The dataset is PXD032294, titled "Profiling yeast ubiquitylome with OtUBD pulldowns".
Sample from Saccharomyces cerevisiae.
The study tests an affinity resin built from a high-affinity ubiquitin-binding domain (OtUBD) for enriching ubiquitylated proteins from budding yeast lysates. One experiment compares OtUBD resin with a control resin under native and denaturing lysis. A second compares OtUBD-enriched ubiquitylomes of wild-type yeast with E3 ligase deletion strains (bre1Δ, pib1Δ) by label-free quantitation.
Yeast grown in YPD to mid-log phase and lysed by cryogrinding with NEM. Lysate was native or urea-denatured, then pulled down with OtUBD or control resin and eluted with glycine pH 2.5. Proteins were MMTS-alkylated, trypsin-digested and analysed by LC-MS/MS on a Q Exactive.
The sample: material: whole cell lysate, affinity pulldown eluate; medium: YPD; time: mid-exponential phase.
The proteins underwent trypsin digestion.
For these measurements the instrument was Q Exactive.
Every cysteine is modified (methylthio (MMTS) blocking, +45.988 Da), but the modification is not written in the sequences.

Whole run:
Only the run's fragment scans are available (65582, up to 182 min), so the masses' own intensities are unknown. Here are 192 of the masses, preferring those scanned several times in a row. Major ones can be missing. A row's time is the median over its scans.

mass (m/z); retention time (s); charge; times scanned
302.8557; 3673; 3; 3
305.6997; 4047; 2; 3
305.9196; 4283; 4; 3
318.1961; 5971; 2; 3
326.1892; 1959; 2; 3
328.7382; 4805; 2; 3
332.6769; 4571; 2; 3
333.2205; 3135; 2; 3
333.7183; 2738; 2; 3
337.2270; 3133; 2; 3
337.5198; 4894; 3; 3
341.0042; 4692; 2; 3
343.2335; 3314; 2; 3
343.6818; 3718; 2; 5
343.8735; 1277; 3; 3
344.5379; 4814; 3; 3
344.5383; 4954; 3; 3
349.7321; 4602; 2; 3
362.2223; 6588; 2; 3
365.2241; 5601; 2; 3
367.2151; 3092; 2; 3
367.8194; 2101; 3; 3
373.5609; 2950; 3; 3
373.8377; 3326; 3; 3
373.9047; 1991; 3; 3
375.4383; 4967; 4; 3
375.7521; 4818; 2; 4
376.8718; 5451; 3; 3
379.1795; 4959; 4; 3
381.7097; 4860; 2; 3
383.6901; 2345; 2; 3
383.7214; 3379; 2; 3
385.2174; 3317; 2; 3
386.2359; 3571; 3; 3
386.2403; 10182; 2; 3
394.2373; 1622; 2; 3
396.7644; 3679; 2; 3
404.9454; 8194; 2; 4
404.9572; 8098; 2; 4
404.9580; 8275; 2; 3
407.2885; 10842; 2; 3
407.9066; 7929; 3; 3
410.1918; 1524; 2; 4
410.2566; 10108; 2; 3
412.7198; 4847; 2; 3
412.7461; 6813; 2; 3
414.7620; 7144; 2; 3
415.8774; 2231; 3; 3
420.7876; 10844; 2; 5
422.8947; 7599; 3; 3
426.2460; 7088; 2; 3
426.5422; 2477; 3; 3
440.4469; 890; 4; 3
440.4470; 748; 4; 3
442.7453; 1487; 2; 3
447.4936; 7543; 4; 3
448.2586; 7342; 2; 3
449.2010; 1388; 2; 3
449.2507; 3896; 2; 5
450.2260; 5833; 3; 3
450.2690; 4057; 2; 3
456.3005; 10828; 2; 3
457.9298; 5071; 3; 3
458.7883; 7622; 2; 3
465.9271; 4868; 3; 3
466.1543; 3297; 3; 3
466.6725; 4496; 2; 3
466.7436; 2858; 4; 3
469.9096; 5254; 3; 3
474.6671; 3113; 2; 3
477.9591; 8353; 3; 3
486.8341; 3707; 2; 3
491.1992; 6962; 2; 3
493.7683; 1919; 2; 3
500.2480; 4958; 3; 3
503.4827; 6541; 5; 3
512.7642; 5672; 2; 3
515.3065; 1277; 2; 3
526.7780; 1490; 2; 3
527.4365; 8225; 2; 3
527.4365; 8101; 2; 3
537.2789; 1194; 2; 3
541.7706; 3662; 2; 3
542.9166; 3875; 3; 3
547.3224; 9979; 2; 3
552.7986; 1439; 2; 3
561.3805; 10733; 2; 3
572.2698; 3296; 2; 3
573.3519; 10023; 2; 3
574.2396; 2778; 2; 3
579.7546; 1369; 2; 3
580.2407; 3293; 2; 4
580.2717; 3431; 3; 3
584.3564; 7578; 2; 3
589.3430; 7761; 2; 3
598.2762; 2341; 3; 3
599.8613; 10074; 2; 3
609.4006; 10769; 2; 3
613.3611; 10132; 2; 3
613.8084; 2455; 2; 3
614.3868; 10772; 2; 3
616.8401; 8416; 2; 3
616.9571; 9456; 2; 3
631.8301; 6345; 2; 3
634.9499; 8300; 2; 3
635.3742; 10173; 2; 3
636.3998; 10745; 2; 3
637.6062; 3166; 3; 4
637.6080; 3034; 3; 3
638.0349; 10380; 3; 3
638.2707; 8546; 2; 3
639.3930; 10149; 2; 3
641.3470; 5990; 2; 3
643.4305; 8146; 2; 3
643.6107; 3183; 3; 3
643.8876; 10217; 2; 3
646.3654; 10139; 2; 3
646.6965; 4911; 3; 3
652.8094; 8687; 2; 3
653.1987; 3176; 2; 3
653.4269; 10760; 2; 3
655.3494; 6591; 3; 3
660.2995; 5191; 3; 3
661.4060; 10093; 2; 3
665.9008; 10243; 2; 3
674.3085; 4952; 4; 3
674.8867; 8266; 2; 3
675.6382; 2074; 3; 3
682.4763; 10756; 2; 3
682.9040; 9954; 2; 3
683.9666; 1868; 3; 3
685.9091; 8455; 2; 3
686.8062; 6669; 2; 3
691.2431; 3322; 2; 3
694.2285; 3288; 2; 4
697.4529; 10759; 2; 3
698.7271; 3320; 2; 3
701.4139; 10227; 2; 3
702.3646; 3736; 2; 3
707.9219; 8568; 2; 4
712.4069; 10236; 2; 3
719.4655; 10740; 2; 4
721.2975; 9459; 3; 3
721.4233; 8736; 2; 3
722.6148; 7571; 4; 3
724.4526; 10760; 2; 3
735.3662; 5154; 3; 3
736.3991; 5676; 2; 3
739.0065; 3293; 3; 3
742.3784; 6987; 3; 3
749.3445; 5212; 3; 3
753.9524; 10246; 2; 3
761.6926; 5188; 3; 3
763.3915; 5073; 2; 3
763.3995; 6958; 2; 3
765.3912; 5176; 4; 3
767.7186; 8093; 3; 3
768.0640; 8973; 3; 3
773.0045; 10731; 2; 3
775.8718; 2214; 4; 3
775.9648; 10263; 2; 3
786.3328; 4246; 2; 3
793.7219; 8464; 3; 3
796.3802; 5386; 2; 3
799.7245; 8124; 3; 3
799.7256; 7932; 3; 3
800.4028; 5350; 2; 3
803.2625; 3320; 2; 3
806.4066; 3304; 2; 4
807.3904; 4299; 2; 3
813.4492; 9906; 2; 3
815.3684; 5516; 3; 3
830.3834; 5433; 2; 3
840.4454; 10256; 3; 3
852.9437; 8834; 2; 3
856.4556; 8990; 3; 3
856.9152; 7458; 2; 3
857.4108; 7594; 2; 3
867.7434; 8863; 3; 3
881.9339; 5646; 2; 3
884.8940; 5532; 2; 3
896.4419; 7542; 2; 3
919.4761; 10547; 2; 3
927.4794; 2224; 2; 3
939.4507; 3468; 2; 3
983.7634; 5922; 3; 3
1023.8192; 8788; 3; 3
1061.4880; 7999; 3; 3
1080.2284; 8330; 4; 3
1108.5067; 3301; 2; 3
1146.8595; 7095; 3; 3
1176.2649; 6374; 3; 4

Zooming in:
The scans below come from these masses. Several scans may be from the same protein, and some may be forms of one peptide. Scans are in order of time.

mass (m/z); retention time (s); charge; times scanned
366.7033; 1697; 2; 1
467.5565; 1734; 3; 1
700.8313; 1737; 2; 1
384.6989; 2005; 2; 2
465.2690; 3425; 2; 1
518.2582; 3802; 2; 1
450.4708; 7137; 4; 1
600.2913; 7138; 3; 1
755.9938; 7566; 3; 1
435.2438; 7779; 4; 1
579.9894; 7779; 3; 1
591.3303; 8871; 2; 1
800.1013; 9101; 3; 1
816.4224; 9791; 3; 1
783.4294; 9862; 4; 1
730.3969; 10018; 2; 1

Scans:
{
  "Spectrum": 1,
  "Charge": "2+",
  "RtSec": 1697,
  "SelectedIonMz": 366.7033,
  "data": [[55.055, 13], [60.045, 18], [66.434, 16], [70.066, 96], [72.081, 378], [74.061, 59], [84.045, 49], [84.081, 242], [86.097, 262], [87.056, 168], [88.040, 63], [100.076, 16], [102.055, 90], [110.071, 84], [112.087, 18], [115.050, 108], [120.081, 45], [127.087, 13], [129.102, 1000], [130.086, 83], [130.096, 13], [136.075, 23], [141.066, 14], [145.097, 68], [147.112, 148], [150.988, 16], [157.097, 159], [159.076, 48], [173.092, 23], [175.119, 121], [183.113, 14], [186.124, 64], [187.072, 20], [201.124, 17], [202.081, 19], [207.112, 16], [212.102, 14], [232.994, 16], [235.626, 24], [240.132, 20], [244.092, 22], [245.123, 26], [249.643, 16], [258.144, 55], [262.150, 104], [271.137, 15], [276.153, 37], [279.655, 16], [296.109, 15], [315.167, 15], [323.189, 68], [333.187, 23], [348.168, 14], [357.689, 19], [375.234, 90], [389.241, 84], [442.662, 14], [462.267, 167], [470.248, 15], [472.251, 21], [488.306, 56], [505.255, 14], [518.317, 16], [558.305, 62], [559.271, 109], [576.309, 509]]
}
Sequences that fit:
1. GVNSLSR (high, 98%)
From: Vacuolar amino acid transporter 1 (AVT1, P47082)
Assignments:
175.119: y(1)
262.150: y(2)
375.234: y(3)
462.267: y(4)
576.309: y(5)
157.097: b(2)
271.137: b(3)
245.123: y(2)-NH3
279.655: y(5)-H2O++
129.102: a(2)
183.113: int. SL-H2O
201.124: int. SL
202.081: int. NS
315.167: int. NSL
60.045: S immonium
72.081: V immonium
86.097: L/I immonium
87.056: N immonium
112.087: R-NH3 immonium

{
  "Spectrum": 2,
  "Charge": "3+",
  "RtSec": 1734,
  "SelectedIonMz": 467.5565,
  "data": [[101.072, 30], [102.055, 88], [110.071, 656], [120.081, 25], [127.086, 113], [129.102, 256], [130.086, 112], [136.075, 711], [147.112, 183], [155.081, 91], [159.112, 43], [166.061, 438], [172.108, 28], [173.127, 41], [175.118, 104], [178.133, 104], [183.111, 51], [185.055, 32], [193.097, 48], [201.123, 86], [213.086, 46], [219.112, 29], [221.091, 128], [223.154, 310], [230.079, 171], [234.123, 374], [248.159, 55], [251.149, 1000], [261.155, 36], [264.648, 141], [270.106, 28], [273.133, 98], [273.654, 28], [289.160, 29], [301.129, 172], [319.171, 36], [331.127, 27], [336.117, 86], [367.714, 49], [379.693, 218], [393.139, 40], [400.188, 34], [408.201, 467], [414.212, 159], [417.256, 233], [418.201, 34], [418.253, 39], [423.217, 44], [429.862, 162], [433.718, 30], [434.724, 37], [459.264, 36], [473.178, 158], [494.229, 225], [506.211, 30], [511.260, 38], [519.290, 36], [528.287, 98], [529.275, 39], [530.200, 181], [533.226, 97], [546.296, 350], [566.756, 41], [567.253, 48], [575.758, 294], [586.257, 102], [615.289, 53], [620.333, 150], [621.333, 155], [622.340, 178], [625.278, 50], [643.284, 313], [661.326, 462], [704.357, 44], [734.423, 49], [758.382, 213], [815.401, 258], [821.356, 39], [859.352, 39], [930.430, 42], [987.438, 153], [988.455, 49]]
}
Sequences that fit:
1. LHYGDGPDENRK (high, 99%)
From: Homothallic switching endonuclease (HO, P09932)
Assignments:
147.112: y(1)
417.256: y(3)
546.296: y(4)
273.654: y(4)++
661.326: y(5)
758.382: y(6)
379.693: y(6)++
815.401: y(7)
408.201: y(7)++
930.430: y(8)
987.438: y(9)
494.229: y(9)++
575.758: y(10)++
429.862: y(11)+++
251.149: b(2)
414.212: b(3)
586.257: b(5)
643.284: b(6)
129.102: y(1)-H2O
130.086: y(1)-NH3
528.287: y(4)-H2O
529.275: y(4)-NH3
264.648: y(4)-H2O++
566.756: y(10)-H2O++
567.253: y(10)-NH3++
625.278: b(6)-H2O
223.154: a(2)
615.289: a(6)
127.086: int. GP-CO
155.081: int. GP
193.097: int. YG-CO
213.086: int. PD
221.091: int. YG
270.106: int. DGP
273.133: int. HY-CO
301.129: int. HY
336.117: int. YGD
393.139: int. YGDG
473.178: int. HYGD
102.055: E immonium
110.071: H immonium
136.075: Y immonium

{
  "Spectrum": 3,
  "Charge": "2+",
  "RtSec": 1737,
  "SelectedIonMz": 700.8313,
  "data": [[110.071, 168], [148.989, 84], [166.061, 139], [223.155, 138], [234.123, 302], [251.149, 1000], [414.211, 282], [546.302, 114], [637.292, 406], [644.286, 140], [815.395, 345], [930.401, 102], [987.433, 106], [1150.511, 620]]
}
Same neutral mass as scan 2, at another charge and at about the same time. Shared peaks include that scan's b(2), b(3), y(4), y(7) and y(9).
Sequences that fit:
1. LHYGDGPDENRK (fairly high, 90%)
From: Homothallic switching endonuclease (HO, P09932)
Assignments:
546.302: y(4)
815.395: y(7)
987.433: y(9)
1150.511: y(10)
644.286: y(11)++
251.149: b(2)
414.211: b(3)
223.155: a(2)
110.071: H immonium

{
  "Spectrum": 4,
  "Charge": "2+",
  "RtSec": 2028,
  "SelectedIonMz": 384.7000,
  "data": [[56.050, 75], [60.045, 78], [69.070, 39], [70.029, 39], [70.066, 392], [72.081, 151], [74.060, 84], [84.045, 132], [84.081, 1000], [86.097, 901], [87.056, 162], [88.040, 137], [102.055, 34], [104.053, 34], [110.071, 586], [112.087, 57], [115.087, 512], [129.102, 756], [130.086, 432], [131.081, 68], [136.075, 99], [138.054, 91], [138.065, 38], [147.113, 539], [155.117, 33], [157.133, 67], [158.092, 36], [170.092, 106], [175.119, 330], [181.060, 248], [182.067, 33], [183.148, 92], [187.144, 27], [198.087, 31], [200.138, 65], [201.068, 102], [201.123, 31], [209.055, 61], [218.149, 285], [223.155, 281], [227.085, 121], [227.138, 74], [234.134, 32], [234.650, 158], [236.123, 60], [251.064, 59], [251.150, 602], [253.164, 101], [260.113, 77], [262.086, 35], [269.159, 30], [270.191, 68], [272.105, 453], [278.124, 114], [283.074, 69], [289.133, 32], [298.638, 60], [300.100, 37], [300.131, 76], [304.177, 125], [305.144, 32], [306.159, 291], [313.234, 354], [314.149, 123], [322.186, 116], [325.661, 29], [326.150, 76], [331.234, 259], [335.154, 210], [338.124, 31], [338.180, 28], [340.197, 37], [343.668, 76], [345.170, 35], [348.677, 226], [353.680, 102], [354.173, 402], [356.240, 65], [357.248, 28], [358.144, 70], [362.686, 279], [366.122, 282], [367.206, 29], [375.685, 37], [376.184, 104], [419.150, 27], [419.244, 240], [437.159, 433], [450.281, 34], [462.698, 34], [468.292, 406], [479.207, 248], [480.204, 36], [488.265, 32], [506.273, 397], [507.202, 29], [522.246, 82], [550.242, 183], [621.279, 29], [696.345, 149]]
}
Sequences that fit: not identified

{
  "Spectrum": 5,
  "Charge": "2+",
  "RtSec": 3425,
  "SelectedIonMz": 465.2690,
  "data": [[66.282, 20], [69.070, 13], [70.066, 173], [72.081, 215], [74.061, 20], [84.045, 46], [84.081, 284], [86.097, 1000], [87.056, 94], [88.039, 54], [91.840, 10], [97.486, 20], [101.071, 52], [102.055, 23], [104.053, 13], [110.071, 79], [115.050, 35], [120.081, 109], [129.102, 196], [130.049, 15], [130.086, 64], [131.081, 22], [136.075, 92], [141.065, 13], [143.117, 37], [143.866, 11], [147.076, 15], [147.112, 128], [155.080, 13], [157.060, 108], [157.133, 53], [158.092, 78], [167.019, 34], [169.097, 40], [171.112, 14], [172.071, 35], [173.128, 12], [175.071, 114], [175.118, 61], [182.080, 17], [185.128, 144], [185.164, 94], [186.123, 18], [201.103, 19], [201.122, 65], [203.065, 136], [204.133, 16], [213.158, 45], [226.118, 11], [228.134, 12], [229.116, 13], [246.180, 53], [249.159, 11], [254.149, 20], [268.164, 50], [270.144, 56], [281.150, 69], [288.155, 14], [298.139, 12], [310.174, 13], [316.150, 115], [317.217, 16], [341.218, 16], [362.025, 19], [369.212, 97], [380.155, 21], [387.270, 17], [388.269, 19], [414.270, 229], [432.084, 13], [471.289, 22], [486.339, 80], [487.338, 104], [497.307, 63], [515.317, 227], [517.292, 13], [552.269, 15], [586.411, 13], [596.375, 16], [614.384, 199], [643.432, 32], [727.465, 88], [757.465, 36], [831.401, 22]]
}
Sequences that fit:
1. SDLVTPAVK (high, 99%)
From: Homothallic switching endonuclease (HO, P09932)
Assignments:
147.112: y(1)
246.180: y(2)
317.217: y(3)
414.270: y(4)
515.317: y(5)
614.384: y(6)
727.465: y(7)
203.065: b(2)
316.150: b(3)
129.102: y(1)-H2O
130.086: y(1)-NH3
497.307: y(5)-H2O
249.159: y(5)-H2O++
596.375: y(6)-H2O
298.139: b(3)-H2O
175.071: a(2)
288.155: a(3)
143.117: int. AV-CO
169.097: int. PA
171.112: int. AV
173.128: int. VT-CO
185.164: int. LV-CO
201.122: int. VT
213.158: int. LV
229.116: int. DL
268.164: int. PAV
270.144: int. TPA
369.212: int. VTPA
70.066: P immonium
72.081: V immonium
74.061: T immonium
84.081: K-NH3 immonium
86.097: L/I immonium
88.039: D immonium

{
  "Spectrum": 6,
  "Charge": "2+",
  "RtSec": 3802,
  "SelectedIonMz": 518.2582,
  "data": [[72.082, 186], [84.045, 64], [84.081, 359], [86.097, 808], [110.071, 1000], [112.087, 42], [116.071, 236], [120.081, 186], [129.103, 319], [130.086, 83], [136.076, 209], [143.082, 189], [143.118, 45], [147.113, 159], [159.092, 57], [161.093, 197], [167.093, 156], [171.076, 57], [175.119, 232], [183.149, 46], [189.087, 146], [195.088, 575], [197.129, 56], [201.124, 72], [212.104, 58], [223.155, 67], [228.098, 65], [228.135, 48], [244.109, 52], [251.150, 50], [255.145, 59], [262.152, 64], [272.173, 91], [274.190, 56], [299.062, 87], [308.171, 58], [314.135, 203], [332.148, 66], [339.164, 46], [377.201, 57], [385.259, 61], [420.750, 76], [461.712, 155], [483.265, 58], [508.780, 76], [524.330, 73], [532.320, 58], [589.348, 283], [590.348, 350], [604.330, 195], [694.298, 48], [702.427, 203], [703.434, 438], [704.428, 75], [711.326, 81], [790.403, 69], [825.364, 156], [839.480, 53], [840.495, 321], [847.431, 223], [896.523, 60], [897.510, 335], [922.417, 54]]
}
Sequences that fit:
1. STGWLNTEK (high, 99%)
From: ATP-dependent RNA helicase DBP6 (DBP6, P53734)
Assignments:
147.113: y(1)
377.201: y(3)
604.330: y(5)
790.403: y(6)
847.431: y(7)
189.087: b(2)
129.103: y(1)-H2O
130.086: y(1)-NH3
171.076: b(2)-H2O
228.098: b(3)-H2O
161.093: a(2)
84.045: E-H2O immonium
84.081: K-NH3 immonium
86.097: L/I immonium
159.092: W immonium

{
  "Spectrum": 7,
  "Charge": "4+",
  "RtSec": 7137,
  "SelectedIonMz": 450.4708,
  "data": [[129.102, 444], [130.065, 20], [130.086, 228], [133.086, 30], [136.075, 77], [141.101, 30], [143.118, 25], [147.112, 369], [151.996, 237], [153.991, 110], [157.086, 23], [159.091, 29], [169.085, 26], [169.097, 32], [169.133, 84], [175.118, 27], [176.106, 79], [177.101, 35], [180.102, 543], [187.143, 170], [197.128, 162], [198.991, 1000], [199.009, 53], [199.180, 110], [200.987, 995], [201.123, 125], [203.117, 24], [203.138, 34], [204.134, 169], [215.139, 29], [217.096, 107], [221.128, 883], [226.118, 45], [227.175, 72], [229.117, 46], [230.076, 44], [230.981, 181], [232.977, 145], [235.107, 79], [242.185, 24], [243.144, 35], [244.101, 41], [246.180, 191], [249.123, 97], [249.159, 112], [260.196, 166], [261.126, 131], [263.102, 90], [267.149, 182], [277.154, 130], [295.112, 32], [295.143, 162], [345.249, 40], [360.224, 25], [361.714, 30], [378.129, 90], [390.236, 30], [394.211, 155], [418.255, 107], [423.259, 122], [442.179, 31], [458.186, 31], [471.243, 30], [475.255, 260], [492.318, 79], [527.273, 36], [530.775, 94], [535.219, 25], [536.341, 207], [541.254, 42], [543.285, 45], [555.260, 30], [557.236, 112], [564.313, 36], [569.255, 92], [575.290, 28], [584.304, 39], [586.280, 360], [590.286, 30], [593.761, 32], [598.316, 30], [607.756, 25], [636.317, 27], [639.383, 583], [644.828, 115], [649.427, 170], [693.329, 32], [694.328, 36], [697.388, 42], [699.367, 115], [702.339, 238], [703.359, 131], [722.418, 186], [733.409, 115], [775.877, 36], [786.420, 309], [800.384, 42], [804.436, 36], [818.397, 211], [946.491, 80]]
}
Sequences that fit:
1. TFFDDLNKDLDRDGK (high, 99%)
From: ATP-dependent RNA helicase DBP6 (DBP6, P53734)
Assignments:
147.112: y(1)
204.134: y(2)
475.255: y(4)
159.091: y(4)+++
590.286: y(5)
818.397: y(7)
946.491: y(8)
530.775: y(9)++
644.828: y(11)++
702.339: y(12)++
775.877: y(13)++
249.123: b(2)
129.102: y(1)-H2O
130.086: y(1)-NH3
800.384: y(7)-H2O
636.317: y(11)-NH3++
693.329: y(12)-H2O++
221.128: a(2)
378.129: int. FDD
458.186: int. DDLN

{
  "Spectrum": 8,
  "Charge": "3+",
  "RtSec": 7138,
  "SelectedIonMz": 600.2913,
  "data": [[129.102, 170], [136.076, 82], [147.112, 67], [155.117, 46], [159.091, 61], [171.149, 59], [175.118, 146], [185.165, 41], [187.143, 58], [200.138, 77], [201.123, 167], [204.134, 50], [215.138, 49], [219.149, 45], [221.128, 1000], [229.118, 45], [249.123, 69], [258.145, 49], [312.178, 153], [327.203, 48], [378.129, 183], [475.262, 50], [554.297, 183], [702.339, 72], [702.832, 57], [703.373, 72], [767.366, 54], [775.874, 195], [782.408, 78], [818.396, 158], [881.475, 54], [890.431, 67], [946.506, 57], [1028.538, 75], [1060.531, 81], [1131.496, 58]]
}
The same neutral mass as scan 7, at another charge and at about the same time. The peaks in common include that scan's b(2), y(1), y(2), y(4), y(7), y(8), y(12)++ and y(13)++.
Sequences that fit:
1. TFFDDLNKDLDRDGK (high, 99%)
From: ATP-dependent RNA helicase DBP6 (DBP6, P53734)
Assignments:
147.112: y(1)
204.134: y(2)
475.262: y(4)
703.373: y(6)
818.396: y(7)
946.506: y(8)
1060.531: y(9)
702.339: y(12)++
775.874: y(13)++
249.123: b(2)
129.102: y(1)-H2O
767.366: y(13)-NH3++
221.128: a(2)
201.123: int. DL-CO
229.118: int. DL
378.129: int. FDD

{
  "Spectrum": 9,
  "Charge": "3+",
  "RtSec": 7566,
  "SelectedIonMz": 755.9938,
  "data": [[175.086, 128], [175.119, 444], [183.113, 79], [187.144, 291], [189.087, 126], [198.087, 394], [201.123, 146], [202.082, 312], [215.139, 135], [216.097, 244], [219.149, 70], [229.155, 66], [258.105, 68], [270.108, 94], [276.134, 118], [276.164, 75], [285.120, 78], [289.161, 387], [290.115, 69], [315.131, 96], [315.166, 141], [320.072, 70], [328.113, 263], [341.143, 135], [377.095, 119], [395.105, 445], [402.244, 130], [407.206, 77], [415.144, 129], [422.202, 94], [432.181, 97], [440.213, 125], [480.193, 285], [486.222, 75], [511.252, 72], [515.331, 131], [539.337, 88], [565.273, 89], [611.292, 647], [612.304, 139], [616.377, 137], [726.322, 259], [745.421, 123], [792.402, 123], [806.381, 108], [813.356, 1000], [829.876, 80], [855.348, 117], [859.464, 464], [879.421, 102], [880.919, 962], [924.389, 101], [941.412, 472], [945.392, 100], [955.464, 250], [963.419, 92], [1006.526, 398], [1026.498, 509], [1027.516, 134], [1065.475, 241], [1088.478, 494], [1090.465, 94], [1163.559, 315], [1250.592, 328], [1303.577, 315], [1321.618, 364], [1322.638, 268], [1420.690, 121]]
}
Sequences that fit:
1. GSAFSPDDSVSQFQSDGFMTR (high, 99%)
From: Vacuolar amino acid transporter 1 (AVT1, P47082)
Assignments:
175.119: y(1)
276.164: y(2)
407.206: y(3)
611.292: y(5)
726.322: y(6)
813.356: y(7)
941.412: y(8)
1088.478: y(9)
1303.577: y(11)
216.097: b(3)
924.389: y(8)-NH3
198.087: b(3)-H2O
432.181: b(5)-H2O
945.392: b(10)-H2O
315.166: int. VSQ
328.113: int. PDD
415.144: int. SPDD

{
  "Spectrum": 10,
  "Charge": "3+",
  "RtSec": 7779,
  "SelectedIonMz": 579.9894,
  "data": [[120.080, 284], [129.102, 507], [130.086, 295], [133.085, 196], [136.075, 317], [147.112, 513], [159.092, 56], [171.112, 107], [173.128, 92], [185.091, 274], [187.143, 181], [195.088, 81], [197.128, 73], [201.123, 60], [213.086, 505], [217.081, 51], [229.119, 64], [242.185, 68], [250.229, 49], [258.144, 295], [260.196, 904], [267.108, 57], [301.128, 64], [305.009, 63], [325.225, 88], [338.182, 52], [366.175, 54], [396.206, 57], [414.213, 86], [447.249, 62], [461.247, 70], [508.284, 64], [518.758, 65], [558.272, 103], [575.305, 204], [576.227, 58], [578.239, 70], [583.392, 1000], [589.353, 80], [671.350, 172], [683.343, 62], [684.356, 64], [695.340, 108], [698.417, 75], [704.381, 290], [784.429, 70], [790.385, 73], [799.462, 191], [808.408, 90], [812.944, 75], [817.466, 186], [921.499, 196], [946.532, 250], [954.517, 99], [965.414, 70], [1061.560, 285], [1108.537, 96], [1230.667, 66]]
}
Sequences that fit:
1. LGSLHYIHLDLTDLK (high, 99%)
From: Probable oxidoreductase ENV9 (ENV9, Q08651)
Assignments:
147.112: y(1)
260.196: y(2)
589.353: y(5)
704.381: y(6)
817.466: y(7)
954.517: y(8)
1230.667: y(10)
171.112: b(2)
258.144: b(3)
508.284: b(5)
671.350: b(6)
784.429: b(7)
921.499: b(8)
461.247: b(8)++
575.305: b(10)++
129.102: y(1)-H2O
130.086: y(1)-NH3
242.185: y(2)-H2O
173.128: int. SL-CO
201.123: int. SL
217.081: int. TD
229.119: int. LD
301.128: int. HY
338.182: int. SLH
366.175: int. HLD
414.213: int. LHY
136.075: Y immonium

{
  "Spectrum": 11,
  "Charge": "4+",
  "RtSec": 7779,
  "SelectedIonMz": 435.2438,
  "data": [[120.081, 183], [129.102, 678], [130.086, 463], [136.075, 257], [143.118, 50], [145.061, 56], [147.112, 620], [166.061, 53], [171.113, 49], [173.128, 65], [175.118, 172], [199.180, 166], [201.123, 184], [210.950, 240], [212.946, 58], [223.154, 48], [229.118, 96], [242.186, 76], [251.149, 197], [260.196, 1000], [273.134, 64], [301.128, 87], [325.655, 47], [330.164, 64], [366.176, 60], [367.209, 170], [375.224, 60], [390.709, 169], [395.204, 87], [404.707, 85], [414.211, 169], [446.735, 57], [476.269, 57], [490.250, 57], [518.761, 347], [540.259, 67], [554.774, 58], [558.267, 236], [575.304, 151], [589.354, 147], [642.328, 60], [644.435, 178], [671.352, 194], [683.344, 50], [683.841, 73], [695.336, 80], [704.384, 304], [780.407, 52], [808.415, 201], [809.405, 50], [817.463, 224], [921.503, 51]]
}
The same neutral mass as scan 10, at another charge and at about the same time. Recurring here: that scan's b(6), b(8), b(10)++, y(1), y(2), y(5), y(6) and y(7).
Sequences that fit:
1. LGSLHYIHLDLTDLK (high, 98%)
From: Probable oxidoreductase ENV9 (ENV9, Q08651)
Assignments:
147.112: y(1)
260.196: y(2)
375.224: y(3)
476.269: y(4)
589.354: y(5)
704.384: y(6)
817.463: y(7)
171.113: b(2)
671.352: b(6)
921.503: b(8)
575.304: b(10)++
129.102: y(1)-H2O
130.086: y(1)-NH3
242.186: y(2)-H2O
143.118: a(2)
145.061: int. GS
173.128: int. SL-CO
201.123: int. SL
223.154: int. LH-CO
229.118: int. LD
251.149: int. LH
273.134: int. HY-CO
301.128: int. HY
330.164: int. DLT
366.176: int. HLD
395.204: int. GSLH
414.211: int. LHY
136.075: Y immonium

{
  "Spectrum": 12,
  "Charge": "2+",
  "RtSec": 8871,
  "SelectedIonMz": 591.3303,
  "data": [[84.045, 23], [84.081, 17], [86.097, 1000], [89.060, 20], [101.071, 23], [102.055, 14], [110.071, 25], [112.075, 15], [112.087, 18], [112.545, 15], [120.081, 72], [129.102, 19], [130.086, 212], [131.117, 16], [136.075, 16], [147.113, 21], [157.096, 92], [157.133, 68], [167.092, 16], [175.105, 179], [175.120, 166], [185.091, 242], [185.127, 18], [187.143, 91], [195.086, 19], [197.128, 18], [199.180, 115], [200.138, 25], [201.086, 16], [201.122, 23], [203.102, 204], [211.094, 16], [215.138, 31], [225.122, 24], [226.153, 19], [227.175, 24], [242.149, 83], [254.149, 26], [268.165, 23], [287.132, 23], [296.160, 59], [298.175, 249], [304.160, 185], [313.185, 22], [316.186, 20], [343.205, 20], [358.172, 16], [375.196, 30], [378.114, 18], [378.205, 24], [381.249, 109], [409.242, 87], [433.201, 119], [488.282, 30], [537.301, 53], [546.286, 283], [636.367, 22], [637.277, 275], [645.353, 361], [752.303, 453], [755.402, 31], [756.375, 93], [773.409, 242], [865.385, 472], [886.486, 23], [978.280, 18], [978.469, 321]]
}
Sequences that fit:
1. (pyro)-QLALQVLEER (high, 99%)
From: Transmembrane protein 115 homolog (YOL107W, Q12239)
Assignments:
175.120: y(1)
304.160: y(2)
433.201: y(3)
546.286: y(4)
645.353: y(5)
773.409: y(6)
886.486: y(7)
225.122: b(2)
296.160: b(3)
409.242: b(4)
537.301: b(5)
636.367: b(6)
287.132: y(2)-NH3
755.402: y(6)-H2O
378.205: y(6)-H2O++
84.045: a(1)
197.128: a(2)
268.165: a(3)
381.249: a(4)
157.133: int. LA-CO
185.127: int. LA
242.149: int. LQ
313.185: int. ALQ
86.097: L/I immonium
101.071: Q immonium
102.055: E immonium
112.087: R-NH3 immonium
Another precursor seems to contribute: TTLLDCLAER/2 at m/z 590.79, with b(2) 203.102, b(3) 316.186, y(3) 375.196, y(4) 488.282, y(5) 637.277, y(6) 752.303, y(7) 865.385, y(8) 978.469

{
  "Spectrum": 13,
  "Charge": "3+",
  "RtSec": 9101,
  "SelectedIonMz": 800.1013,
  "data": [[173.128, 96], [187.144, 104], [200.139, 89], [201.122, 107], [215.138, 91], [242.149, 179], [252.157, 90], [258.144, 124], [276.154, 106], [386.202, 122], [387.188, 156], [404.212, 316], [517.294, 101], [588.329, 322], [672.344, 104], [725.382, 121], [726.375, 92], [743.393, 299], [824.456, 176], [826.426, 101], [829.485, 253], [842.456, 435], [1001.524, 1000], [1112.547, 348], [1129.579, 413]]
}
Sequences that fit:
1. ELKTEAAVLSNLQGDLQAIQEK (fairly high, 90%)
From: Imitation switch two complex protein 1 (ITC1, P53125)
Assignments:
276.154: y(2)
404.212: y(3)
517.294: y(4)
588.329: y(5)
829.485: y(7)
1001.524: y(9)
1129.579: y(10)
672.344: b(6)
743.393: b(7)
842.456: b(8)
258.144: y(2)-H2O
386.202: y(3)-H2O
387.188: y(3)-NH3
1112.547: y(10)-NH3
725.382: b(7)-H2O
726.375: b(7)-NH3
824.456: b(8)-H2O
215.138: a(2)
173.128: int. LS-CO
201.122: int. LS
242.149: int. LQ

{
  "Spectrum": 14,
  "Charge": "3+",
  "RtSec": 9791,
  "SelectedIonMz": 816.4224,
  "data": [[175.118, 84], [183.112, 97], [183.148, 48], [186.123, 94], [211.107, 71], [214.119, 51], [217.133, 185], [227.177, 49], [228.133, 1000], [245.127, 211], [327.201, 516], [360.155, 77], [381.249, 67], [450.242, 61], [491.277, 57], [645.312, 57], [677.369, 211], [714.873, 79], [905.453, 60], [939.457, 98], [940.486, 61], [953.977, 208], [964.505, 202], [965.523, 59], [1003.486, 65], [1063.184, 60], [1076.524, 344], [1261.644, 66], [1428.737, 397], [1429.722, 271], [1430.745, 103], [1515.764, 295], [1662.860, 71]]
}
Sequences that fit:
1. INVVDPFFSPAALHFDNLFQR (high, 99%)
From: Polyphosphoinositide phosphatase (FIG4, P42837)
Assignments:
175.118: y(1)
450.242: y(3)
677.369: y(5)
939.457: y(7)
1076.524: y(8)
1428.737: y(12)
714.873: y(12)++
1515.764: y(13)
905.453: y(15)++
953.977: y(16)++
228.133: b(2)
327.201: b(3)
211.107: b(2)-NH3
186.123: int. NV-CO
214.119: int. NV
217.133: int. PF-CO
245.127: int. PF
360.155: int. DPF

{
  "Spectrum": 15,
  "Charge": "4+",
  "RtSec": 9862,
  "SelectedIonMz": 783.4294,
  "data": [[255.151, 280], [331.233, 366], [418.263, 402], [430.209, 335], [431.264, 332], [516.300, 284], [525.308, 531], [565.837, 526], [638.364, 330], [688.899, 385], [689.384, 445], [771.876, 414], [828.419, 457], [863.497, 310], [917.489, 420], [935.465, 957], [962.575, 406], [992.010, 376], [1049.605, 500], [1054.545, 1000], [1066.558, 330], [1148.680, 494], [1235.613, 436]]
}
Sequences that fit:
1. TPLNARPIVSVLDVLM(ox)NVQHIDEAASAIK (fairly high, 90%)
From: Vacuolar amino acid transporter 1 (AVT1, P47082)
Assignments:
331.233: y(3)
418.263: y(4)
689.384: y(7)
917.489: y(9)
1054.545: y(10)
771.876: y(14)++
828.419: y(15)++
935.465: y(17)++
992.010: y(18)++
863.497: b(8)
962.575: b(9)
1049.605: b(10)
525.308: b(10)++
1148.680: b(11)
688.899: b(13)++
516.300: b(10)-H2O++
565.837: b(11)-H2O++

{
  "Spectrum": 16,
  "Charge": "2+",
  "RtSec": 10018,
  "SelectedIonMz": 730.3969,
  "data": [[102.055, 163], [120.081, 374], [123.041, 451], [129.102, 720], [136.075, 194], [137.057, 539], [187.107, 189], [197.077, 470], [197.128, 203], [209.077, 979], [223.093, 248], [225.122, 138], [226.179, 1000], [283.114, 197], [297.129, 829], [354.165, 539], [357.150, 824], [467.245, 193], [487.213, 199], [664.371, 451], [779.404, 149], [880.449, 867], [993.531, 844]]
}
Sequences that fit:
1. (pyro)-QIEILTDLVNYR (fairly high, 90%)
From: Imitation switch two complex protein 1 (ITC1, P53125)
Assignments:
664.371: y(5)
779.404: y(6)
880.449: y(7)
993.531: y(8)
225.122: b(2)
354.165: b(3)
467.245: b(4)
197.128: a(2)
102.055: E immonium
136.075: Y immonium

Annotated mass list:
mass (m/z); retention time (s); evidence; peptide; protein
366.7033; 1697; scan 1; GVNSLSR; AVT1
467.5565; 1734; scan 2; LHYGDGPDENRK; HO
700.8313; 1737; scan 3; LHYGDGPDENRK; HO
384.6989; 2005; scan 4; unknown; -
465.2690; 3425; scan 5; SDLVTPAVK; HO
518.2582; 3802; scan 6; STGWLNTEK; DBP6
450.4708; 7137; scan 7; TFFDDLNKDLDRDGK; DBP6
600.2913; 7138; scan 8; TFFDDLNKDLDRDGK; DBP6
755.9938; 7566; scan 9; GSAFSPDDSVSQFQSDGFMTR; AVT1
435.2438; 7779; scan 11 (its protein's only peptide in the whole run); LGSLHYIHLDLTDLK; ENV9 (rests on one peptide)
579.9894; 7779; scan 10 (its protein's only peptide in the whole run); LGSLHYIHLDLTDLK; ENV9 (rests on one peptide)
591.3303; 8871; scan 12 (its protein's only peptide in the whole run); (pyro)-QLALQVLEER; YOL107W (rests on one peptide)
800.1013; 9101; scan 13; ELKTEAAVLSNLQGDLQAIQEK; ITC1
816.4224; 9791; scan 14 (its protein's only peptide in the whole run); INVVDPFFSPAALHFDNLFQR; FIG4 (rests on one peptide)
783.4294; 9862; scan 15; TPLNARPIVSVLDVLM(ox)NVQHIDEAASAIK; AVT1
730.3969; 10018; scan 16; (pyro)-QIEILTDLVNYR; ITC1

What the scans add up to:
- Scans 1, 9 and 15: 3 peptides of Vacuolar amino acid transporter 1 (AVT1, P47082). These scans cover residues 27-47, 61-67 and 484-512 of its 602 residues.
- Scans 2, 3 and 5: 2 peptides of Homothallic switching endonuclease (HO, P09932). These scans cover residues 202-210 and 270-281 of its 586 residues.
- Scans 6, 7 and 8: 2 peptides of ATP-dependent RNA helicase DBP6 (DBP6, P53734). These scans cover residues 155-163 and 579-593 of its 629 residues.
- Scans 13 and 16: 2 peptides of Imitation switch two complex protein 1 (ITC1, P53125). These scans cover residues 781-802 and 1193-1204 of its 1264 residues.